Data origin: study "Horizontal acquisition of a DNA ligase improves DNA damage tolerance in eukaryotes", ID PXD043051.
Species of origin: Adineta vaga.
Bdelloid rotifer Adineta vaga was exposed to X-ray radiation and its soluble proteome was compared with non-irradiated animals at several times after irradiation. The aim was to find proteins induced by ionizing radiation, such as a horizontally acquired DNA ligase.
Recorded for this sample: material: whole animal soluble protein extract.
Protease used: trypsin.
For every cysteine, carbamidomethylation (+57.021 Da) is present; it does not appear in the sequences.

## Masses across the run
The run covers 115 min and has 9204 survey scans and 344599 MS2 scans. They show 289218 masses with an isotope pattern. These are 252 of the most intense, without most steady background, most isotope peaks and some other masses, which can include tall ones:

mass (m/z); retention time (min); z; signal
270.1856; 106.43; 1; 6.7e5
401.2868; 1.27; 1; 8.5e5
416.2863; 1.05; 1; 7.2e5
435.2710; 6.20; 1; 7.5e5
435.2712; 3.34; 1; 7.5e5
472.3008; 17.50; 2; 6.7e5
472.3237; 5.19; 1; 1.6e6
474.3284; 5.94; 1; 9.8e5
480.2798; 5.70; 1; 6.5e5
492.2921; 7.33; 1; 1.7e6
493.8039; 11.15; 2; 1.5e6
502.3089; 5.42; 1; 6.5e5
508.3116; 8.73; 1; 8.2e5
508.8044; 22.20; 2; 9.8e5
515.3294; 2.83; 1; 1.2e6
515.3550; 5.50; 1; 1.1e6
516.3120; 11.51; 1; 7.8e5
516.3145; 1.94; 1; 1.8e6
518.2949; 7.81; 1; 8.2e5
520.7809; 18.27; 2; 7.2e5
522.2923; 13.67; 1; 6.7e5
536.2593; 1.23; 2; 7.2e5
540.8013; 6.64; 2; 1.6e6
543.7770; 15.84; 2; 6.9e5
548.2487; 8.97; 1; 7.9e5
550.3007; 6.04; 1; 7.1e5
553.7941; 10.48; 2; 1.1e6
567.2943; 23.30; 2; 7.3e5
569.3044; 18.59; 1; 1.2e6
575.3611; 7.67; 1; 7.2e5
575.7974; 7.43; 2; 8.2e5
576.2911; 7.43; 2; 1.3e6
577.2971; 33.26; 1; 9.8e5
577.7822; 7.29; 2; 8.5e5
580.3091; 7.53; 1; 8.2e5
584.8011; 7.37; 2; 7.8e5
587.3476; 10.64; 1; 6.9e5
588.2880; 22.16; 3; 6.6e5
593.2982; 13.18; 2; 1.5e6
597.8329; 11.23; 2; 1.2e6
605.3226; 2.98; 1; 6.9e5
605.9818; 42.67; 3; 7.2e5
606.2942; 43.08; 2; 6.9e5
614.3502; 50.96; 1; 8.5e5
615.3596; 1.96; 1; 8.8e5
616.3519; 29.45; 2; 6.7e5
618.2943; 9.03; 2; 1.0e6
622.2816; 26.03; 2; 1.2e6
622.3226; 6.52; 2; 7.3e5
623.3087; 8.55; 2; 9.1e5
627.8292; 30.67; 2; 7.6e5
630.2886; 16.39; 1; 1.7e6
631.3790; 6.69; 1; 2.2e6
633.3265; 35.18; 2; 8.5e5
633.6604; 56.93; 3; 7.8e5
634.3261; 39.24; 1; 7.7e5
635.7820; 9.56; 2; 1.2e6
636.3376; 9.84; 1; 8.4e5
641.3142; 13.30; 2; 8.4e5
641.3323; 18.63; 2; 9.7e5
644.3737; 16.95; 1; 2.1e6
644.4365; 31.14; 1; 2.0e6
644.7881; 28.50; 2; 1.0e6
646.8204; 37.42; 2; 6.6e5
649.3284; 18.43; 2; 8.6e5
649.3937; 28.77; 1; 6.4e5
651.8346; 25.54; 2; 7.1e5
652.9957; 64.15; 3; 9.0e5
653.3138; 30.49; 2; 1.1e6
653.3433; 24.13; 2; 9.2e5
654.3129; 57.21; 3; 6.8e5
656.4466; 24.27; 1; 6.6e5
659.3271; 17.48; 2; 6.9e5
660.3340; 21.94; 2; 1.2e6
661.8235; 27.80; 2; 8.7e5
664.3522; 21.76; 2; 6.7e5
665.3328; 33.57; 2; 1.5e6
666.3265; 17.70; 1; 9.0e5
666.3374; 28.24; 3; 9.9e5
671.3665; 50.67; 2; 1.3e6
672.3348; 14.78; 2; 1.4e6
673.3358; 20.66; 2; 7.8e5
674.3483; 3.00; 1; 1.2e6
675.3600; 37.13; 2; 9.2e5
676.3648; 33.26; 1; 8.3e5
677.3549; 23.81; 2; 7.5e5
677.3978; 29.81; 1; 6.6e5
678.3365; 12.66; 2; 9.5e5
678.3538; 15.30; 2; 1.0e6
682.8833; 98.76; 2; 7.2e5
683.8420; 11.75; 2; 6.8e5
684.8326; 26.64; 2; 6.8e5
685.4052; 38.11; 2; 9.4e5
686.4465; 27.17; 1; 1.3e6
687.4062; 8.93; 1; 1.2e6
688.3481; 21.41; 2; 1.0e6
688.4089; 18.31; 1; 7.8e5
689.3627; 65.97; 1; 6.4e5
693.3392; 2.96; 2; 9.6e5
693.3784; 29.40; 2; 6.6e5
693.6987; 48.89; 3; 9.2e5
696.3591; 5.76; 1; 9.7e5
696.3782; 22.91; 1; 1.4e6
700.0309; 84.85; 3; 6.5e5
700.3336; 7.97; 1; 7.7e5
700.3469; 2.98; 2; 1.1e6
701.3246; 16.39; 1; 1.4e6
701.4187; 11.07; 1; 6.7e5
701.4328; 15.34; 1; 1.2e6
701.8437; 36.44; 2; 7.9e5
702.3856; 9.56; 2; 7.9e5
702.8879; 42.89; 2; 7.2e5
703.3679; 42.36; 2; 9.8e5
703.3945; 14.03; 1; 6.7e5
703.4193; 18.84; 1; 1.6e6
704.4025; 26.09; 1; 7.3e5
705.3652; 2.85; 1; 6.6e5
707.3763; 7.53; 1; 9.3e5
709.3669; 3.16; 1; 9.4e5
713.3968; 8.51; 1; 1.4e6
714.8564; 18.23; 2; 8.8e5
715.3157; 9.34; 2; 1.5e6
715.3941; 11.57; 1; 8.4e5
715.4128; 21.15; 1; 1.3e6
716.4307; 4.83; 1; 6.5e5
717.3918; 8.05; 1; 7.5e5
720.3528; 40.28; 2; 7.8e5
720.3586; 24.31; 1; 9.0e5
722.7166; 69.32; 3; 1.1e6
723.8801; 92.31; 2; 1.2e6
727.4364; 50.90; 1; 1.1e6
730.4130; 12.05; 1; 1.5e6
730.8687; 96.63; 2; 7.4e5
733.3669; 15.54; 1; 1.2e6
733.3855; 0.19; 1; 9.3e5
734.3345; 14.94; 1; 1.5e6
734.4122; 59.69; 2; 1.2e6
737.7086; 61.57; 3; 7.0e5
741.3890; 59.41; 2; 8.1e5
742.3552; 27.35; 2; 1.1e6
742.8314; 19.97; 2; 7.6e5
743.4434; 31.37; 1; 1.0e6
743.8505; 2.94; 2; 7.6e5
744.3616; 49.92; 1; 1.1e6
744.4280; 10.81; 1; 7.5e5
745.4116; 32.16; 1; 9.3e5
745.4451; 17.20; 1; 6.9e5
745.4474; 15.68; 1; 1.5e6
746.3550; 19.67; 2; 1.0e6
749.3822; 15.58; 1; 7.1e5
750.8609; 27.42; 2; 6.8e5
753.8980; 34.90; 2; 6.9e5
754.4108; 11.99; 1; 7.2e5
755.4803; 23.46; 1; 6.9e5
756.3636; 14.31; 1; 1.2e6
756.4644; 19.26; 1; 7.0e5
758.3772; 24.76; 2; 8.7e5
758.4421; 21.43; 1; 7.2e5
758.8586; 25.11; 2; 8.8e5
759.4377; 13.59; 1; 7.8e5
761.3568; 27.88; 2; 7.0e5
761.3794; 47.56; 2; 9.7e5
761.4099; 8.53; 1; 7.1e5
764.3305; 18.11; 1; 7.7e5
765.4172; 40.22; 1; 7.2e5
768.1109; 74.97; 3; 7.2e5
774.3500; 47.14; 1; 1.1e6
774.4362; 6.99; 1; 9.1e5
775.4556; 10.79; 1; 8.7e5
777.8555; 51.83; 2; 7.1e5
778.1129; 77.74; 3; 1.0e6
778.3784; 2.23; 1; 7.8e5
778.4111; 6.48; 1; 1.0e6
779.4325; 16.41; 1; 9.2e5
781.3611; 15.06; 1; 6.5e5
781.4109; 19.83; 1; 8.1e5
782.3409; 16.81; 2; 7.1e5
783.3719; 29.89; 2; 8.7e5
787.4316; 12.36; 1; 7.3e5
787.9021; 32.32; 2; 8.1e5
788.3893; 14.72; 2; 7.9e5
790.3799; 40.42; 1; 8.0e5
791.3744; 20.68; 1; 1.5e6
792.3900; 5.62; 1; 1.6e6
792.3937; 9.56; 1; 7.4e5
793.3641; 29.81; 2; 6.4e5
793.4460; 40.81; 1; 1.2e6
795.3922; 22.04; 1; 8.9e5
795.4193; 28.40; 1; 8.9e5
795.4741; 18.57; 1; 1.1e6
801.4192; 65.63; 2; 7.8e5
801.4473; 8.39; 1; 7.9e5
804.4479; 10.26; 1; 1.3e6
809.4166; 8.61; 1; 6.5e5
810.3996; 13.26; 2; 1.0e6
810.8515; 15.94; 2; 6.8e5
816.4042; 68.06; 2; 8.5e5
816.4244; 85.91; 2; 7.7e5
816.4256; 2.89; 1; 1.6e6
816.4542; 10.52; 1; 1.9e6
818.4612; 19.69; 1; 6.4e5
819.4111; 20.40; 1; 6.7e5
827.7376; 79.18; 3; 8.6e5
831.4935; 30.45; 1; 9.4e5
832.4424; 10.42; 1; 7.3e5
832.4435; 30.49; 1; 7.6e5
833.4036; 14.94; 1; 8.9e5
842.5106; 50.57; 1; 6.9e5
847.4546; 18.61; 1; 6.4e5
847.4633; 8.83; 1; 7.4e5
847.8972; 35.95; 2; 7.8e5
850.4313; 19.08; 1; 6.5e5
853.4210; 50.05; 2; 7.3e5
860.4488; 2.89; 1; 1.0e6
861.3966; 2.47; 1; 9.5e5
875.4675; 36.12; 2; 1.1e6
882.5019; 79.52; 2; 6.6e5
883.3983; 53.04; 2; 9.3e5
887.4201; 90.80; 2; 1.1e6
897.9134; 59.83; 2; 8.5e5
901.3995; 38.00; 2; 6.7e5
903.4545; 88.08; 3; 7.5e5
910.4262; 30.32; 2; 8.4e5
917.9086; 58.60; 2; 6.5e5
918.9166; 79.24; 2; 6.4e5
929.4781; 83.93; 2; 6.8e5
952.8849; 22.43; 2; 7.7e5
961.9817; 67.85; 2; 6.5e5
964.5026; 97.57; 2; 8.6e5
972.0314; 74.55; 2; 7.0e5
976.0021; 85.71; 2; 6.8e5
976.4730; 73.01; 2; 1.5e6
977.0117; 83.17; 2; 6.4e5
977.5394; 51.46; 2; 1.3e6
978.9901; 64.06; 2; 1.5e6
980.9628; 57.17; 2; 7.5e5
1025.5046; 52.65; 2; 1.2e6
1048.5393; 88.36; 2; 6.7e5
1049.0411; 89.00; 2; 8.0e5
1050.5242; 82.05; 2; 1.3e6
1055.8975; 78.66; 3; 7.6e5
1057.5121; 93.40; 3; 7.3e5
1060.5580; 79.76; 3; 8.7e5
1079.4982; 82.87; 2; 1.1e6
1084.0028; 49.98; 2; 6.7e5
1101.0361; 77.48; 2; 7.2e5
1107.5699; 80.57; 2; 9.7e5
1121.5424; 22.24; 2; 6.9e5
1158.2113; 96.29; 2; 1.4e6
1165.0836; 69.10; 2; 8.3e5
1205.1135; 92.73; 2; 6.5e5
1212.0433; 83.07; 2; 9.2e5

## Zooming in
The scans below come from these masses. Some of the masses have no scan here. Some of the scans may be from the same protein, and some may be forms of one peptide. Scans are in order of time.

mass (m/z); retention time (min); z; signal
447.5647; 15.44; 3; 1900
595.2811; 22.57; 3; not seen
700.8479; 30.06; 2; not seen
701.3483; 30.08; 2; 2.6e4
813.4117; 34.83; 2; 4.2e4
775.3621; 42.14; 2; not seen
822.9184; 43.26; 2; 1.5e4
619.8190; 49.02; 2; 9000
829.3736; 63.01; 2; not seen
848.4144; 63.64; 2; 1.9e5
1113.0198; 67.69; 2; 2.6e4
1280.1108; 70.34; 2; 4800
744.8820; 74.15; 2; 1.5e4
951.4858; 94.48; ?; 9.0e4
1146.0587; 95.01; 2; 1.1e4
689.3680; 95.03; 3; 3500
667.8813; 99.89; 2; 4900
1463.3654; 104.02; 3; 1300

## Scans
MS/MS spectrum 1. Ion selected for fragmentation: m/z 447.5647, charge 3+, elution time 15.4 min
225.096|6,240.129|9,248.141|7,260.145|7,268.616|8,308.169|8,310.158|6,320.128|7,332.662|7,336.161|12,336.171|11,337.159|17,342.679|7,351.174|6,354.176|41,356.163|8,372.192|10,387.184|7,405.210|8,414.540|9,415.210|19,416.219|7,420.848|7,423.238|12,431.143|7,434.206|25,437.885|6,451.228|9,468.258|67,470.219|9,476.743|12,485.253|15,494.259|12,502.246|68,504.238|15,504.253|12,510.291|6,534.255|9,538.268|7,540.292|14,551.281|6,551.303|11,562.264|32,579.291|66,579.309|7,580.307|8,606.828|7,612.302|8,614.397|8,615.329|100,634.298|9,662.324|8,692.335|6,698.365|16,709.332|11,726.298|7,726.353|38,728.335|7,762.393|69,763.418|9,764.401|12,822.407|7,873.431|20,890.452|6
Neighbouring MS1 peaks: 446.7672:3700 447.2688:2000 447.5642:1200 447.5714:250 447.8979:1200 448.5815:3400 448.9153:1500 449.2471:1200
Peaks accounted for: 225.096 SH internal, 260.145 y2-H2O, 308.169 y5^2, 336.171 b3-H2O, 354.176 b3, 415.210 y3, 423.238 a4, 434.206 b4-NH3, 451.228 b4, 468.258 KNPQ internal, 485.253 y8-H2O^2, 494.259 y8^2, 502.246 y4, 551.281 y9^2, 562.264 b5-NH3, 579.291 b5, 615.329 y5, 698.365 a6, 709.332 b6-NH3, 726.353 b6, 762.393 y6, 822.407 b7-NH3, 873.431 y7-NH3, 890.452 y7
Assignment: (pyro)-EKNPQFLSHMK 0.70
From: Methionine synthase reductase (EDS130_LOCUS34387, A0A814SAF4, Adineta ricciae), if the peptide is right

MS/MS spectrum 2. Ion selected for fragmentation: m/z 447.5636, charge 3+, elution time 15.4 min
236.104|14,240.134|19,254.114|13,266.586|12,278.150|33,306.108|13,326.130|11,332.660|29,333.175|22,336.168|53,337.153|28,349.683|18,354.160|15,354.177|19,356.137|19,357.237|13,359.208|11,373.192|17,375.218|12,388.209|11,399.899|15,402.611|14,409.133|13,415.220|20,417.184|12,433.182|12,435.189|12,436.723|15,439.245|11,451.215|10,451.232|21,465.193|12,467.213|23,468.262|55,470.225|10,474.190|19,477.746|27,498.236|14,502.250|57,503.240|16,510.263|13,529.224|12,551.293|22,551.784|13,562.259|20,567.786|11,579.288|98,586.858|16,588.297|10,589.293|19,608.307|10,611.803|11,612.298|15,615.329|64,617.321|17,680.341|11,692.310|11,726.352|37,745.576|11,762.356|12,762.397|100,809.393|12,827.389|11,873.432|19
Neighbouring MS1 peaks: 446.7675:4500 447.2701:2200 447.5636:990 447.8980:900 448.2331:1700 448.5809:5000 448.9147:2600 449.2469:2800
Peaks accounted for: 240.134 b2, 278.150 y2, 336.168 b3-H2O, 337.153 b3-NH3, 354.177 b3, 356.137 SHM internal, 373.192 y6-NH3^2, 415.220 y3, 436.723 y7-H2O^2, 451.232 b4, 502.250 y4, 551.293 a5, 562.259 b5-NH3, 579.288 b5, 615.329 y5, 726.352 b6, 762.397 y6, 873.432 y7-NH3
Assignment: (pyro)-EKNPQFLSHMK 0.70
From: Methionine synthase reductase (EDS130_LOCUS34387, A0A814SAF4, Adineta ricciae), if the peptide is right

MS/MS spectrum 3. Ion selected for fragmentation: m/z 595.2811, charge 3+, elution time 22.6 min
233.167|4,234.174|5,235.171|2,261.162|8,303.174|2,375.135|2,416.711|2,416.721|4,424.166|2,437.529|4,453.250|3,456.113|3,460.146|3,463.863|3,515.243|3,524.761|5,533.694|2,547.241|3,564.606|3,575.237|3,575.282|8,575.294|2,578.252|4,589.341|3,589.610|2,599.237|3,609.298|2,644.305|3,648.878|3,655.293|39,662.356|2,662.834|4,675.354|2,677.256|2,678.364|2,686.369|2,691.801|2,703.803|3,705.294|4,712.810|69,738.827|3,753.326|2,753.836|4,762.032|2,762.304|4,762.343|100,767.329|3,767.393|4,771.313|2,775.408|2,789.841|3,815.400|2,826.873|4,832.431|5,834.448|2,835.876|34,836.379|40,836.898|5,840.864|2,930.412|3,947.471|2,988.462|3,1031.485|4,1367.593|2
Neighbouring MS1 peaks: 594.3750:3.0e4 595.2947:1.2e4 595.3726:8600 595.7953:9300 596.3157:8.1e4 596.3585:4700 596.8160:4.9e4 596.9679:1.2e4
Peaks accounted for: 233.167 a2, 261.162 b2, 375.135 VDC internal, 416.721 y6^2, 524.761 y8^2, 575.282 y9^2, 589.610 prec-NH3^3, 655.293 y10^2, 686.369 y5-NH3, 703.803 y11-H2O^2, 712.810 y11^2, 753.326 y12-H2O^2, 753.836 y12-NH3^2, 762.343 y12^2, 815.400 y6-NH3, 826.873 y13-H2O^2, 832.431 y6, 835.876 y13^2, 836.379 y13^2 isotope, 930.412 y7-NH3, 947.471 y7, 1031.485 y8-NH3
Assignment: LFVDCTTDEDEKRR 0.99
From: Methionine synthase reductase (EDS130_LOCUS34387, A0A814SAF4, Adineta ricciae)

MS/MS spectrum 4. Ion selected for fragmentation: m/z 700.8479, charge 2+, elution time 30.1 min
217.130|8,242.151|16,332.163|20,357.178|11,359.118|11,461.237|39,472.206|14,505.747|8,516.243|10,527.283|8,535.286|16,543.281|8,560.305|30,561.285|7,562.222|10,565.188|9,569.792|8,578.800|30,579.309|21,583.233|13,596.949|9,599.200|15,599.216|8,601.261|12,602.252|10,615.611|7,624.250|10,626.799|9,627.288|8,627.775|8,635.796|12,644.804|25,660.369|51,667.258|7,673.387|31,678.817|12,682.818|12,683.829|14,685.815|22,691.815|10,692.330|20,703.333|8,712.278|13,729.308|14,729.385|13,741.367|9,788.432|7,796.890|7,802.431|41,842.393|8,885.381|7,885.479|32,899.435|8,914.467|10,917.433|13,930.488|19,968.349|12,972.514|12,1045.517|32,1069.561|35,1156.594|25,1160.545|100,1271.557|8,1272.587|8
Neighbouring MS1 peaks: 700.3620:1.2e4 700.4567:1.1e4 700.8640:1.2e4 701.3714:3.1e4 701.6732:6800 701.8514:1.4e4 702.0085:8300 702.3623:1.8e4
Peaks accounted for: 242.151 b2, 461.237 y4, 543.281 y5-NH3, 560.305 y5, 635.796 y11-NH3^2, 673.387 y6, 802.431 y7, 930.488 y8, 1045.517 y9
Assignment: LQNDQELVNAEK 0.90
From: a variant or close relative of phosphoenolpyruvate mutase (EDS130_LOCUS16539, A0A814JC21, Adineta ricciae)

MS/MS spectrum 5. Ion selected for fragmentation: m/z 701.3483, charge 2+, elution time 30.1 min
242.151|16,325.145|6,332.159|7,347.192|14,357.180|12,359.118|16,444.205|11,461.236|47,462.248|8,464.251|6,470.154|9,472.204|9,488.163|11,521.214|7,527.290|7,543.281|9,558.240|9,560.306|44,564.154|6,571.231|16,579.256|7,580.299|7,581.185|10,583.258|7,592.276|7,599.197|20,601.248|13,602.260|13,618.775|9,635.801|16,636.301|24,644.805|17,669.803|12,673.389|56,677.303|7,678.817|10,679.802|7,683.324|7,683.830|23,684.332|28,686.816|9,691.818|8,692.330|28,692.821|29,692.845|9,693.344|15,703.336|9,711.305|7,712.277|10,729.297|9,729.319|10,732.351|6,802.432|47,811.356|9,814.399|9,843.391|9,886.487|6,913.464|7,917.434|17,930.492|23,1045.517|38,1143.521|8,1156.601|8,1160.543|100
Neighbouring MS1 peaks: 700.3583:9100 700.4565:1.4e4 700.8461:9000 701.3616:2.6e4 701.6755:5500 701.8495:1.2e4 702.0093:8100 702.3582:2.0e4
Peaks accounted for: 242.151 b2, 347.192 y3, 357.180 b3, 359.118 QDD internal, 444.205 y4-NH3, 461.236 y4, 472.204 b4, 488.163 DDQE internal, 543.281 y5-NH3, 560.306 y5, 635.801 y11-H2O^2, 636.301 y11-H2O^2 isotope, 644.805 y11^2, 673.389 y6, 712.277 b6-NH3, 802.432 y7, 913.464 y8-NH3, 930.492 y8, 1045.517 y9, 1143.521 y10-NH3, 1160.543 y10
Assignment: LQDDQELVNAEK 0.99
From: phosphoenolpyruvate mutase (EDS130_LOCUS16539, A0A814JC21, Adineta ricciae)

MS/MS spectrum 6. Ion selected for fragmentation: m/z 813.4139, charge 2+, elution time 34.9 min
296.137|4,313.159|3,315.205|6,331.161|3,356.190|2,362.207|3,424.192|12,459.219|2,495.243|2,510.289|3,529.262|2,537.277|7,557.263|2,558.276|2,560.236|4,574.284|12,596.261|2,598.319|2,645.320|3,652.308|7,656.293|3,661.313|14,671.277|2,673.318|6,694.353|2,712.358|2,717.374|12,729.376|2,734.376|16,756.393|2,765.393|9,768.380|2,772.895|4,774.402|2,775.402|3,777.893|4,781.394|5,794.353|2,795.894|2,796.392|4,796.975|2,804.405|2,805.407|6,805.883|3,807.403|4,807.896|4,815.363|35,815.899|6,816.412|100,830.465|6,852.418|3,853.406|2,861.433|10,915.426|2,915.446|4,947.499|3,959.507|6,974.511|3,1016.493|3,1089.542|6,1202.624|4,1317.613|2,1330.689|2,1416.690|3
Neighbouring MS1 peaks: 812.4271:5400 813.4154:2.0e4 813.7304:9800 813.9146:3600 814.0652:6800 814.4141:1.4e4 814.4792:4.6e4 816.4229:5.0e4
Peaks accounted for: 296.137 b3, 362.207 y3, 424.192 b4, 459.219 y4-H2O, 537.277 b5, 557.263 y5-NH3, 574.284 y5, 652.308 b6, 661.313 y6, 734.376 y13^2, 756.393 y7-H2O, 765.393 b7, 774.402 y7, 777.893 y14^2, 804.405 prec-H2O^2, 852.418 b8, 861.433 y8, 947.499 b9-H2O, 974.511 y9, 1089.542 y10, 1202.624 y11, 1330.689 y12
Assignment: ASHQLDISISPDNTK 0.99
From: a variant or close relative of Methionine synthase reductase (EDS130_LOCUS34387, A0A814SAF4, Adineta ricciae)

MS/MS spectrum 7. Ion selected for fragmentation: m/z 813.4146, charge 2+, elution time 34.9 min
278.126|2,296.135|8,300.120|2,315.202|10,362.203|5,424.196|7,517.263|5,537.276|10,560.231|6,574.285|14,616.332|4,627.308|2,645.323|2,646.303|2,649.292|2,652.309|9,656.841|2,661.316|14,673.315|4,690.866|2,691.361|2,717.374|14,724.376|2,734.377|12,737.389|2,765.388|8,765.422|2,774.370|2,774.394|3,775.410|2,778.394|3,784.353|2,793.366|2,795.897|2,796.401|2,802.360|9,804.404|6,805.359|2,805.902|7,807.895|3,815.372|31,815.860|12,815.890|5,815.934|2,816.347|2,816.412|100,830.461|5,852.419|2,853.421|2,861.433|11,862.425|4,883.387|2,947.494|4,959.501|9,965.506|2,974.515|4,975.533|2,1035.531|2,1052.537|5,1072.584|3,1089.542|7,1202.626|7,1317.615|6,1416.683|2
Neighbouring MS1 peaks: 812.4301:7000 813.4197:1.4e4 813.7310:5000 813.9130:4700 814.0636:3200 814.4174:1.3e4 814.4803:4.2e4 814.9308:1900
The same precursor as scan 6 and at about the same time. The peaks in common include scan 6's y5, y6, y7, y8, y9, y10, y11 and y13^2.
Peaks accounted for: 278.126 b3-H2O, 296.135 b3, 300.120 SPD internal, 362.203 y3, 424.196 b4, 537.276 b5, 574.285 y5, 652.309 b6, 656.841 y12-H2O^2, 661.316 y6, 734.377 y13^2, 737.389 a7, 765.388 b7, 774.394 y7, 804.404 prec-H2O^2, 852.419 b8, 861.433 y8, 947.494 b9-H2O, 965.506 b9, 974.515 y9, 1052.537 b10, 1089.542 y10, 1202.626 y11
Assignment: ASHQLDISISPDNTK 0.99
From: a variant or close relative of Methionine synthase reductase (EDS130_LOCUS34387, A0A814SAF4, Adineta ricciae)

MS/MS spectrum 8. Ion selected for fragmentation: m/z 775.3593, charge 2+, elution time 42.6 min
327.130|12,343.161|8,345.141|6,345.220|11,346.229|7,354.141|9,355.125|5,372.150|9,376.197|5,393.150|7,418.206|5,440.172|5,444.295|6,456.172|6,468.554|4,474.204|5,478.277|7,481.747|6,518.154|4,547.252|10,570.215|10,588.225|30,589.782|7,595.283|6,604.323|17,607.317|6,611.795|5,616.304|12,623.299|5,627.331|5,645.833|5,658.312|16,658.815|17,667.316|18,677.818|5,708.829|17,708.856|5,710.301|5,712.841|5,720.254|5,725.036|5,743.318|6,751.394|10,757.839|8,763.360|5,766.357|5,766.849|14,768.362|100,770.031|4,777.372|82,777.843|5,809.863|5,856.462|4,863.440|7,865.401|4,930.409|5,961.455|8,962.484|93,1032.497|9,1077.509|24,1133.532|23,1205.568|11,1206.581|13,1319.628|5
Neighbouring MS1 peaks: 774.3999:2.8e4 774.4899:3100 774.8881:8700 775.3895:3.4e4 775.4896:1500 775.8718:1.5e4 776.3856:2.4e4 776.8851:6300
Peaks accounted for: 327.130 b3-H2O, 345.141 b3, 345.220 y3, 372.150 QQD internal, 376.197 y6^2, 444.295 y4, 456.172 b4-NH3, 481.747 y8^2, 570.215 b5-H2O, 588.225 b5, 604.323 y5, 658.312 y11-H2O^2, 658.815 y11-H2O^2 isotope, 667.316 y11^2, 708.829 y12-H2O^2, 751.394 y6, 766.357 prec-H2O^2, 766.849 prec-NH3^2, 962.484 y8, 1077.509 y9, 1205.568 y10, 1206.581 y10 isotope
Assignment: DTQQDPNFCVVAR 0.99
From: phosphoenolpyruvate mutase (EDS130_LOCUS16539, A0A814JC21, Adineta ricciae)

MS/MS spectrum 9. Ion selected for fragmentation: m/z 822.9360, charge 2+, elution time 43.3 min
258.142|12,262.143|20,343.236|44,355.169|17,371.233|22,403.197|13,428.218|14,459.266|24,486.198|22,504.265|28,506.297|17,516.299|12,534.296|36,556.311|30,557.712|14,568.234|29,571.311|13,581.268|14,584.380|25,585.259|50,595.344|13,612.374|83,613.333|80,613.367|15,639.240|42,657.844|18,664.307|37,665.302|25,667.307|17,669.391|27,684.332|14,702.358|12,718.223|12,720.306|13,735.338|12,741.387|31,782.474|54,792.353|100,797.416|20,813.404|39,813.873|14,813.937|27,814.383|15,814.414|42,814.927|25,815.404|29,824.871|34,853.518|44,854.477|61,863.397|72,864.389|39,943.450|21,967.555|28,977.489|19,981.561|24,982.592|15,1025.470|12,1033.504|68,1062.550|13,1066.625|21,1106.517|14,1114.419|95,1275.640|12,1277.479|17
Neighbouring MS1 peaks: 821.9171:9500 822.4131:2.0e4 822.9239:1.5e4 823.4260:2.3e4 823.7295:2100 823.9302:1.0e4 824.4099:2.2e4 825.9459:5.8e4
Peaks accounted for: 262.143 y2, 343.236 a3, 371.233 b3, 428.218 EQLG internal, 504.265 y4, 571.311 b11^2, 584.380 a5, 595.344 b5-NH3, 612.374 b5, 664.307 y5, 669.391 b6, 702.358 y13^2, 735.338 y6, 782.474 b7, 792.353 y7, 813.937 prec-H2O^2, 814.414 prec-NH3^2, 853.518 b8, 863.397 y8, 981.561 b10, 1033.504 y10
Assignment: KLEQLGIAGACIEDK 0.99
From: phosphoenolpyruvate mutase (EDS130_LOCUS16539, A0A814JC21, Adineta ricciae)

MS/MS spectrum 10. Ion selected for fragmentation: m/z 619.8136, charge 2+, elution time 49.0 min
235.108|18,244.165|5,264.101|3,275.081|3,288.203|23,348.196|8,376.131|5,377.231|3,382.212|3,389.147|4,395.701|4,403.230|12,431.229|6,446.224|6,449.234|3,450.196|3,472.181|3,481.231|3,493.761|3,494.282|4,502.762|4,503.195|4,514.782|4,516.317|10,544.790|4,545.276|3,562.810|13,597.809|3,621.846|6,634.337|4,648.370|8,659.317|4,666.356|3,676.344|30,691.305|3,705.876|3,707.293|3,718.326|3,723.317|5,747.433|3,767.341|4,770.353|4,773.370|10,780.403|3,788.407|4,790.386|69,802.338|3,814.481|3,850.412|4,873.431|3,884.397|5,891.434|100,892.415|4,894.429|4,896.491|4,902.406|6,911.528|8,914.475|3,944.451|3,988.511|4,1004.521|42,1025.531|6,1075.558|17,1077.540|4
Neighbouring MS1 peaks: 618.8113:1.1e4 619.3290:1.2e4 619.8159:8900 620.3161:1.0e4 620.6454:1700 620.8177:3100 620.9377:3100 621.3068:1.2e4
Peaks accounted for: 235.108 b2, 275.081 NC internal, 288.203 y2, 348.196 b3, 376.131 TNC internal, 389.147 CLD internal, 395.701 y6^2, 403.230 y3, 431.229 b4-H2O, 446.224 y7^2, 449.234 b4, 493.761 y8-H2O^2, 502.762 y8^2, 503.195 NCLD internal, 516.317 y4, 545.276 b5-H2O, 659.317 y5-NH3, 676.344 y5, 723.317 b6, 773.370 y6-NH3, 790.386 y6, 873.431 y7-H2O, 891.434 y7, 1004.521 y8, 1075.558 y9
Assignment: YALTNCLDIR 0.50 or YALTNCIDIR 0.50
From: Methionine synthase reductase (EDS130_LOCUS34387, A0A814SAF4, Adineta ricciae)

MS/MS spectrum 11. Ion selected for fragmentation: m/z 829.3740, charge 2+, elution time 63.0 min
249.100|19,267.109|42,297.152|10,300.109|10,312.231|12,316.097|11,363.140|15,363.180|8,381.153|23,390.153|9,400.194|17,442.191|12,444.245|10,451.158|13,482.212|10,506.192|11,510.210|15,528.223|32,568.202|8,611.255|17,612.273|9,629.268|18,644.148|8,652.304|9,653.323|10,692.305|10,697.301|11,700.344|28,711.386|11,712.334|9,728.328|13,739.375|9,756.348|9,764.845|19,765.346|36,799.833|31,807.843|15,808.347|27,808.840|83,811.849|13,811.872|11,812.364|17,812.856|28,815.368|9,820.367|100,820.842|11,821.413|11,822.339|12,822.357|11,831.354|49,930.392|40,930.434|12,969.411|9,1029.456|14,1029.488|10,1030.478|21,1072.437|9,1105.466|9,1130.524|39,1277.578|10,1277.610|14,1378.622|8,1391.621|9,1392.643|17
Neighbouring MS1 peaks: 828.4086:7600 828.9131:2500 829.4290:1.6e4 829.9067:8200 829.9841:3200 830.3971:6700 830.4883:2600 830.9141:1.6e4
Peaks accounted for: 482.212 y3, 629.268 y4, 728.328 b7, 815.368 b8, 820.367 prec-H2O^2, 820.842 prec-NH3^2, 930.392 b9, 1029.456 b10
Assignment: ANQQGQTSDVFNWY 0.90
From: Uncharacterized protein (XAT740_LOCUS19953, A0A814RCA7, Adineta ricciae)

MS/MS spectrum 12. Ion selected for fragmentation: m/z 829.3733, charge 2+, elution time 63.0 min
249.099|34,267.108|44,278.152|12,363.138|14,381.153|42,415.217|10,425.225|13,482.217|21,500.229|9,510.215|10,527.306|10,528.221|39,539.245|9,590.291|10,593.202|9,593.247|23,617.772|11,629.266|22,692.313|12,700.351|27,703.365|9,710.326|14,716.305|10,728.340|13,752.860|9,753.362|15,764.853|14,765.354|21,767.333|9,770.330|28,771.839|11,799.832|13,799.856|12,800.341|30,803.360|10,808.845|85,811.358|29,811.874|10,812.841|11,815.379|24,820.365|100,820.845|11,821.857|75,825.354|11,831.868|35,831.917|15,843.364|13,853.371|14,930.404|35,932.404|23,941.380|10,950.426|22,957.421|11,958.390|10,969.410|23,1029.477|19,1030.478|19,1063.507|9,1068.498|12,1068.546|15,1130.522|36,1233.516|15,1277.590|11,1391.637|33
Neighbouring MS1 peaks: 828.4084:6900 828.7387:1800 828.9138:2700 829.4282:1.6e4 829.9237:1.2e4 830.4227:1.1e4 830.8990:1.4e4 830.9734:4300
The same precursor as scan 11 and at about the same time. Shared peaks include that scan's b7, b8, b9, b10, y3 and y4.
Peaks accounted for: 482.217 y3, 629.266 y4, 700.351 a7, 710.326 b7-H2O, 728.340 b7, 815.379 b8, 820.365 prec-H2O^2, 820.845 prec-NH3^2, 825.354 y6-H2O, 843.364 y6, 930.404 b9, 1029.477 b10, 1030.478 b10 isotope
Assignment: ANQQGQTSDVFNWY 0.90
From: Uncharacterized protein (XAT740_LOCUS19953, A0A814RCA7, Adineta ricciae)

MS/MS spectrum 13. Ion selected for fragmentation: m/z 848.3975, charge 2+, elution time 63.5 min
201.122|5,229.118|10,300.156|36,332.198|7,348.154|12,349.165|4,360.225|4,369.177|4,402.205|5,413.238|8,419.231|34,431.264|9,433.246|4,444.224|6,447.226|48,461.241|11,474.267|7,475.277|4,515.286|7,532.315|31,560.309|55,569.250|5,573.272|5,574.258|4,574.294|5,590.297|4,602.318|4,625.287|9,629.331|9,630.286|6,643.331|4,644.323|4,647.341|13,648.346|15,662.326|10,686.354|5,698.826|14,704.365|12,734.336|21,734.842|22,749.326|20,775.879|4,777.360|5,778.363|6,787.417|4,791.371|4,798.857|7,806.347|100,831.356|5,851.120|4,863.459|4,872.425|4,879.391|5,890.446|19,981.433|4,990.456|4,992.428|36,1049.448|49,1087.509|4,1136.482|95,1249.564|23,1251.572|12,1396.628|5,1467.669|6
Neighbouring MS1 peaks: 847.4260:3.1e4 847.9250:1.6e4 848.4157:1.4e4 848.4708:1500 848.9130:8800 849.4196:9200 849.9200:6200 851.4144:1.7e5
Peaks accounted for: 201.122 a2, 229.118 b2, 300.156 b3, 332.198 AFI internal, 348.154 EAF internal, 419.231 a4, 444.224 ISGW internal, 447.226 b4, 461.241 EAFI internal, 474.267 y4, 532.315 a5, 560.309 b5, 625.287 y11^2, 629.331 b6-H2O, 647.341 b6, 686.354 b7-H2O, 698.826 y12^2, 704.365 b7, 734.336 y13^2, 734.842 y13^2 isotope, 749.326 y6, 798.857 y14^2, 806.347 y7, 872.425 b8-H2O, 890.446 b8, 992.428 y8, 1049.448 y9, 1136.482 y10, 1249.564 y11, 1396.628 y12, 1467.669 y13
Assignment: VEAFISGWGCDEAVR 0.99
From: phosphoenolpyruvate mutase (EDS130_LOCUS16539, A0A814JC21, Adineta ricciae)

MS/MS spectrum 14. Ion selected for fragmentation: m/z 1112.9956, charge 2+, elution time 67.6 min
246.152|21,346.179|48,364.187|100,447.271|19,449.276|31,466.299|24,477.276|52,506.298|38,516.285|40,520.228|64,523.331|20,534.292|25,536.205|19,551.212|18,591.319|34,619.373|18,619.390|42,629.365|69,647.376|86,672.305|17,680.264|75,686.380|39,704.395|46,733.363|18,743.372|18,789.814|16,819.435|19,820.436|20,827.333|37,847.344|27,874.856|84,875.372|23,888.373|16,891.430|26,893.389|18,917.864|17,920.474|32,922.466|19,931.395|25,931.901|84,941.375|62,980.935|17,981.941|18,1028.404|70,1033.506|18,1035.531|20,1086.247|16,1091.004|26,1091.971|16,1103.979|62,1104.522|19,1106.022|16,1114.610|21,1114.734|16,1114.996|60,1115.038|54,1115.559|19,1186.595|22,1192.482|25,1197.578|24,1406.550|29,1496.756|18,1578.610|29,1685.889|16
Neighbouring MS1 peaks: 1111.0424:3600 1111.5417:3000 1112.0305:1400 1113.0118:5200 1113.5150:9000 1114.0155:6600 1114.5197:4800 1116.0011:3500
Peaks accounted for: 246.152 y2, 346.179 b3-H2O, 364.187 b3, 449.276 a4, 477.276 b4, 506.298 a5, 516.285 b5-H2O, 520.228 y4, 534.292 b5, 629.365 b6-H2O, 647.376 b6, 680.264 y5, 686.380 b7-H2O, 704.395 b7, 789.814 y13^2, 819.435 b8, 820.436 b8 isotope, 827.333 y6, 874.856 y15^2, 920.474 b9, 931.395 y16^2, 941.375 y7, 980.935 y17^2, 1028.404 y8, 1103.979 prec-H2O^2, 1197.578 b11, 1406.550 y11, 1578.610 y13
Assignment: YTVLGLGDTNYSNFCNCGR(me) 0.85
From: Methionine synthase reductase (EDS130_LOCUS34387, A0A814SAF4, Adineta ricciae)

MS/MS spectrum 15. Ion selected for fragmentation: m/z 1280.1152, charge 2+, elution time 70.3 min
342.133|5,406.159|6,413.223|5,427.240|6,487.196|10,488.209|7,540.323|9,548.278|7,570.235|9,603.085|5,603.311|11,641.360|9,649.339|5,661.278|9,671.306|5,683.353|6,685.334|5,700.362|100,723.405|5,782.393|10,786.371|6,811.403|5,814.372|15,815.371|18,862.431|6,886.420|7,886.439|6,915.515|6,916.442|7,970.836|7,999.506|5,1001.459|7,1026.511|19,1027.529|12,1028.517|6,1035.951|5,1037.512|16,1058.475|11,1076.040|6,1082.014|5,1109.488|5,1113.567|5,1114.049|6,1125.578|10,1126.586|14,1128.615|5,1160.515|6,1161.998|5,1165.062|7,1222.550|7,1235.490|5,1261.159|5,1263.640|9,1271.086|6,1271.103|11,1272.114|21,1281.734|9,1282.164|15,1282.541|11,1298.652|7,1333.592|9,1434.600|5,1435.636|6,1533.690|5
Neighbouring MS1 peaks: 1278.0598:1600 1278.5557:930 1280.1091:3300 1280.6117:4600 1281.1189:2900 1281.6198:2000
Peaks accounted for: 427.240 PVMV internal, 487.196 b4, 540.323 PVMVI internal, 603.311 y6, 700.362 y7, 786.371 a7, 811.403 y8-H2O, 814.372 b7, 815.371 y17-NH3^2, 886.420 y9, 1001.459 y10, 1026.511 b9, 1028.517 y21-NH3^2, 1058.475 y11, 1125.578 b10, 1126.586 b10 isotope, 1271.103 prec-H2O^2, 1333.592 y14, 1533.690 y16
Assignment: LEDEPVMVIVTSSTGDGEPPSNASK 0.90
From: Methionine synthase reductase (EDS130_LOCUS34387, A0A814SAF4, Adineta ricciae)

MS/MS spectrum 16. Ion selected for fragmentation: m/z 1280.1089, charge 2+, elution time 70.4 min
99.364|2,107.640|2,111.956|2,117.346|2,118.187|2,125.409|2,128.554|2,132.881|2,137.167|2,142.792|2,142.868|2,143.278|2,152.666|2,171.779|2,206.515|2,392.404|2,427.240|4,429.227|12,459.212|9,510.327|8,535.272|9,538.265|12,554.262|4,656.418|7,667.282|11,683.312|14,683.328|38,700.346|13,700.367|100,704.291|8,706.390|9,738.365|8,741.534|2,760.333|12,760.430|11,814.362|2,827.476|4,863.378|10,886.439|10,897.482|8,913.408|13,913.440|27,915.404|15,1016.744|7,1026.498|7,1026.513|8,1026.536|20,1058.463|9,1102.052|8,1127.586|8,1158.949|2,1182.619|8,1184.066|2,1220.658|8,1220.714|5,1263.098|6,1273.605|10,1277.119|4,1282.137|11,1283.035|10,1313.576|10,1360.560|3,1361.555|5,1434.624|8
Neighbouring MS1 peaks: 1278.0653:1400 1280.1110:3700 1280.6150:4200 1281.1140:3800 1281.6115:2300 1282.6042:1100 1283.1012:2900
The same precursor as scan 15 and at about the same time. Shared peaks include scan 15's b7, b9, y7, y9 and y11.
Peaks accounted for: 427.240 PVMV internal, 683.328 b6, 700.367 y7, 814.362 b7, 886.439 y9, 913.440 b8, 1026.513 b9, 1058.463 y11, 1434.624 y15
Assignment: LEDEPVMVIVTSSTGDGEPPSNASK 0.90
From: Methionine synthase reductase (EDS130_LOCUS34387, A0A814SAF4, Adineta ricciae)

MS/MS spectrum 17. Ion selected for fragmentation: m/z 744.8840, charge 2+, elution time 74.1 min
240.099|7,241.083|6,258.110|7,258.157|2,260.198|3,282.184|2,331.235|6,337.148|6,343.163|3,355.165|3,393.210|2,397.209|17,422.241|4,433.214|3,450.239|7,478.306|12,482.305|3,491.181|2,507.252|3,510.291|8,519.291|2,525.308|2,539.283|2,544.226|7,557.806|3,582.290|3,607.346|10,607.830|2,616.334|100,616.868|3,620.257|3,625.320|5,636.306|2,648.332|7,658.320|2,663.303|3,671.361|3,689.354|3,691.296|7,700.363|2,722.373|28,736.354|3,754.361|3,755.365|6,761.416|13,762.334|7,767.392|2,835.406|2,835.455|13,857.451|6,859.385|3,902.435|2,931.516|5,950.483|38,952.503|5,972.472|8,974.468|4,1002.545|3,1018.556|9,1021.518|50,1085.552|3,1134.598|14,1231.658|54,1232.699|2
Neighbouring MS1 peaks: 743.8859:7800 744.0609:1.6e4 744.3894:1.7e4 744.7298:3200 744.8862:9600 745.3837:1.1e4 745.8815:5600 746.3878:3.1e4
Peaks accounted for: 240.099 b2-H2O, 241.083 b2-NH3, 258.110 b2, 260.198 y2, 282.184 PLA internal, 331.235 y3, 337.148 b3-H2O, 355.165 b3, 397.209 PLAD internal, 450.239 b4-H2O, 478.306 y4, 510.291 PLADI internal, 539.283 b5, 607.346 y5, 616.334 y11^2, 625.320 PLADID internal, 636.306 b6-H2O, 671.361 y12-H2O^2, 722.373 y6, 767.392 b7, 835.455 y7, 950.483 y8, 1021.518 y9, 1134.598 y10, 1231.658 y11
Assignment: EQPLADIDEFALK 0.99
From: phosphoenolpyruvate mutase (EDS130_LOCUS16539, A0A814JC21, Adineta ricciae)

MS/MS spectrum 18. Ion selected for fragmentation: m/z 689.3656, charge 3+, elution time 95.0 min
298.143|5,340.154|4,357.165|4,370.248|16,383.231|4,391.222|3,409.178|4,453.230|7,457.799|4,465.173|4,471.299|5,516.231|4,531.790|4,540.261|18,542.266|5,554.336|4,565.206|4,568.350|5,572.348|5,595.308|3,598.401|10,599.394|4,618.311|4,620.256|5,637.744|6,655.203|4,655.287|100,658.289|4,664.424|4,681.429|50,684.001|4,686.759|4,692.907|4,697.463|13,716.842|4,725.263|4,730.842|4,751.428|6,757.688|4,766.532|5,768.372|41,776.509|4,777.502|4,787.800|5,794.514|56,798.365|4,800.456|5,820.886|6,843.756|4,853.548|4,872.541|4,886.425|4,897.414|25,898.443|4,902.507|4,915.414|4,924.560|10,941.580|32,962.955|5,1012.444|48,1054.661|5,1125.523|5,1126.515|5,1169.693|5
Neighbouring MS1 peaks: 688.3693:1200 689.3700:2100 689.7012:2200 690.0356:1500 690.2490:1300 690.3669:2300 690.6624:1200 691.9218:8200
Peaks accounted for: 370.248 b3, 453.230 y3, 471.299 b8^2, 540.261 y4, 568.350 b5, 572.348 PTIIF internal, 655.287 y5, 681.429 b6, 768.372 y6, 776.509 b7-H2O, 794.514 b7, 897.414 y7, 924.560 b8-NH3, 941.580 b8, 1012.444 y8, 1054.661 b9, 1125.523 y9, 1169.693 b10
Assignment: KLQPTIIFIDEIDSFMR 0.90
From: AAA+ ATPase domain-containing protein (EDS130_LOCUS30813, A0A815DZY4, Adineta ricciae)

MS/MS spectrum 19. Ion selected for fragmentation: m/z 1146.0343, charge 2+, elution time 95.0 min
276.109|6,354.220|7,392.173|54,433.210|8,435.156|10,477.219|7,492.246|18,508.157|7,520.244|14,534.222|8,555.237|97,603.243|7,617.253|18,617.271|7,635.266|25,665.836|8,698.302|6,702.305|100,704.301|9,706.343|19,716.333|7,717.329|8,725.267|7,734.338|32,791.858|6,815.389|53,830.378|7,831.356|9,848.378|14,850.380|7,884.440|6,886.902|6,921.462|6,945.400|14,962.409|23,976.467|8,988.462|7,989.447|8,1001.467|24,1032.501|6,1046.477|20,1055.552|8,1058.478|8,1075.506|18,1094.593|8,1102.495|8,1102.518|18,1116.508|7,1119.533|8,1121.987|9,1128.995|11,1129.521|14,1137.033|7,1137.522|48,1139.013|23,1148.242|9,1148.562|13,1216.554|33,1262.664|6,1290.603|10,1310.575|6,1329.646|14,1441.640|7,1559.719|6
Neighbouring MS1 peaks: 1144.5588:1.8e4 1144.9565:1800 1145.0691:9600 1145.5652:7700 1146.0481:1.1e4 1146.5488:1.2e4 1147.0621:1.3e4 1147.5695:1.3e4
Peaks accounted for: 392.173 y3, 433.210 IDGF internal, 435.156 DGFD internal, 492.246 a5, 520.244 b5, 555.237 y4, 617.253 b6-H2O, 635.266 b6, 702.305 y5, 706.343 a7, 716.333 b7-H2O, 734.338 b7, 815.389 y6, 830.378 b8-H2O, 831.356 b8-NH3, 848.378 b8, 945.400 b9-NH3, 988.462 y16^2, 1001.467 y7, 1058.478 b10-NH3, 1075.506 b10, 1102.518 y8, 1137.033 prec-H2O^2, 1137.522 prec-NH3^2, 1216.554 y9, 1290.603 b12, 1329.646 y10
Assignment: SIDGFDVNNLNTWLFYGCR 0.99
From: Methionine synthase reductase (EDS130_LOCUS34387, A0A814SAF4, Adineta ricciae) (or a close relative)

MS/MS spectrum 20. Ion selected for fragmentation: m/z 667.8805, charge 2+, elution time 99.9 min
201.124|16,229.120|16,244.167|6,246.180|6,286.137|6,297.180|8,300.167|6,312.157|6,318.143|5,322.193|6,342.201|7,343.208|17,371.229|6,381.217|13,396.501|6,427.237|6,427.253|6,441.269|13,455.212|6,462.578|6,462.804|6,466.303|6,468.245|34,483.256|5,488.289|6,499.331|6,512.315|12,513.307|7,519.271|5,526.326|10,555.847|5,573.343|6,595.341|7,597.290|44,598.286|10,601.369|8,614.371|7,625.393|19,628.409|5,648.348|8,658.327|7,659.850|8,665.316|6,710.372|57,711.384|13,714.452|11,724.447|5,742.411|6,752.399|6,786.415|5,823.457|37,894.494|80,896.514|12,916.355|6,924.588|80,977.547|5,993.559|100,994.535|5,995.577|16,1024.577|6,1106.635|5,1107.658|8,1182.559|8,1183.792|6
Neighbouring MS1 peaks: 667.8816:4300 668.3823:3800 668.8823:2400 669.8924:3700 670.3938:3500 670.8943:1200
Peaks accounted for: 201.124 a2, 229.120 b2, 342.201 b3, 381.217 y3, 427.253 ALLE internal, 441.269 b4, 468.245 y4, 512.315 b5, 597.290 y5, 601.369 y11-H2O^2, 625.393 b6, 710.372 y6, 823.457 y7, 894.494 y8, 993.559 y9, 1106.635 y10
Assignment: DLIVALLESFSK 0.99
From: Uncharacterized protein (XAT740_LOCUS27094, A0A815B0V4, Adineta ricciae)

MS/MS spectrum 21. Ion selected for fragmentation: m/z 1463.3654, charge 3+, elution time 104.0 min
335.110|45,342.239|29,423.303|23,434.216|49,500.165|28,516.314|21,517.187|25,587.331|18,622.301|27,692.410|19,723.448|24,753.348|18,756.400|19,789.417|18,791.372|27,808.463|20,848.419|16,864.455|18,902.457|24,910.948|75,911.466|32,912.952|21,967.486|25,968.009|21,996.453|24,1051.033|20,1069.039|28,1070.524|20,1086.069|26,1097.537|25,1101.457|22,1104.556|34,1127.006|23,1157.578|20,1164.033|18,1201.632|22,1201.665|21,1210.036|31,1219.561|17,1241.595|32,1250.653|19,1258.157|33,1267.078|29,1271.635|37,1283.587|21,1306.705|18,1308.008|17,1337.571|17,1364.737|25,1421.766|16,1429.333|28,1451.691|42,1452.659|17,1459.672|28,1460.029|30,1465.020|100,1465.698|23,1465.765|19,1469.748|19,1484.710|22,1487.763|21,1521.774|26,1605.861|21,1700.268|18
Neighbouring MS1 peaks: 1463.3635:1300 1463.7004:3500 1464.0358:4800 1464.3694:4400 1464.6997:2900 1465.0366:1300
Peaks accounted for: 500.165 b5-NH3, 517.187 b5, 910.948 y17^2, 967.486 y18^2, 996.453 y9, 1101.457 b10-NH3, 1283.587 y12, 1459.672 b13, 1521.774 y28^2
Assignment: DSNEASWTQVLDILEFMSDATTIPILVDADTGFGNFNNAR 0.35 or ARTGTMLRARPIPLQSVPGGDENNNNSEESQCATTLCGASK 0.20
From: a variant or close relative of phosphoenolpyruvate mutase (EDS130_LOCUS16539, A0A814JC21, Adineta ricciae), if the peptide is right

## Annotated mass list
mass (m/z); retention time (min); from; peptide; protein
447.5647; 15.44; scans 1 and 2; (pyro)-EKNPQFLSHMK (uncertain); Methionine synthase reductase (A0A814SAF4), if the peptide is right
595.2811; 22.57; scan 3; LFVDCTTDEDEKRR; Methionine synthase reductase (A0A814SAF4)
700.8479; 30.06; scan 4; LQNDQELVNAEK; a variant or close relative of phosphoenolpyruvate mutase (A0A814JC21)
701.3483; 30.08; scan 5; LQDDQELVNAEK; phosphoenolpyruvate mutase (A0A814JC21)
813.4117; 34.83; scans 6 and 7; ASHQLDISISPDNTK; a variant or close relative of Methionine synthase reductase (A0A814SAF4)
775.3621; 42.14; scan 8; DTQQDPNFCVVAR; phosphoenolpyruvate mutase (A0A814JC21)
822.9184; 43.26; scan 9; KLEQLGIAGACIEDK; phosphoenolpyruvate mutase (A0A814JC21)
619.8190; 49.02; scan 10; YALTNCLDIR (I or L uncertain); Methionine synthase reductase (A0A814SAF4)
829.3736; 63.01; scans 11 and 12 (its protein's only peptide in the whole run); ANQQGQTSDVFNWY; Uncharacterized protein (A0A814RCA7) (rests on one peptide)
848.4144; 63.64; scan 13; VEAFISGWGCDEAVR; phosphoenolpyruvate mutase (A0A814JC21)
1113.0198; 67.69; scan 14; YTVLGLGDTNYSNFCNCGR(me); Methionine synthase reductase (A0A814SAF4)
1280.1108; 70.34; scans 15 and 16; LEDEPVMVIVTSSTGDGEPPSNASK; Methionine synthase reductase (A0A814SAF4)
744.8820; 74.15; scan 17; EQPLADIDEFALK; phosphoenolpyruvate mutase (A0A814JC21)
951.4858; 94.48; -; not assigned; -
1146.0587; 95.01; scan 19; SIDGFDVNNLNTWLFYGCR; Methionine synthase reductase (A0A814SAF4) (or a close relative)
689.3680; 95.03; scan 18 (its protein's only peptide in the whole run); KLQPTIIFIDEIDSFMR; AAA+ ATPase domain-containing protein (A0A815DZY4) (rests on one peptide)
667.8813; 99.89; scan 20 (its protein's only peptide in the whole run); DLIVALLESFSK; Uncharacterized protein (A0A815B0V4) (rests on one peptide)
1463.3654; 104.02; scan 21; DSNEASWTQVLDILEFMSDATTIPILVDADTGFGNFNNAR (only a guess); a variant or close relative of phosphoenolpyruvate mutase (A0A814JC21), if the peptide is right

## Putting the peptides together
- Scans 3, 6, 7, 10, 14, 15, 16 and 19: 6 peptides of Methionine synthase reductase (EDS130_LOCUS34387, A0A814SAF4, Adineta ricciae) or of its close relatives. Scans 1 and 2 may belong here too.
- Scans 4, 5, 8, 9, 13 and 17: 6 peptides of phosphoenolpyruvate mutase (EDS130_LOCUS16539, A0A814JC21, Adineta ricciae) or of its close relatives. Scan 21 may belong here too.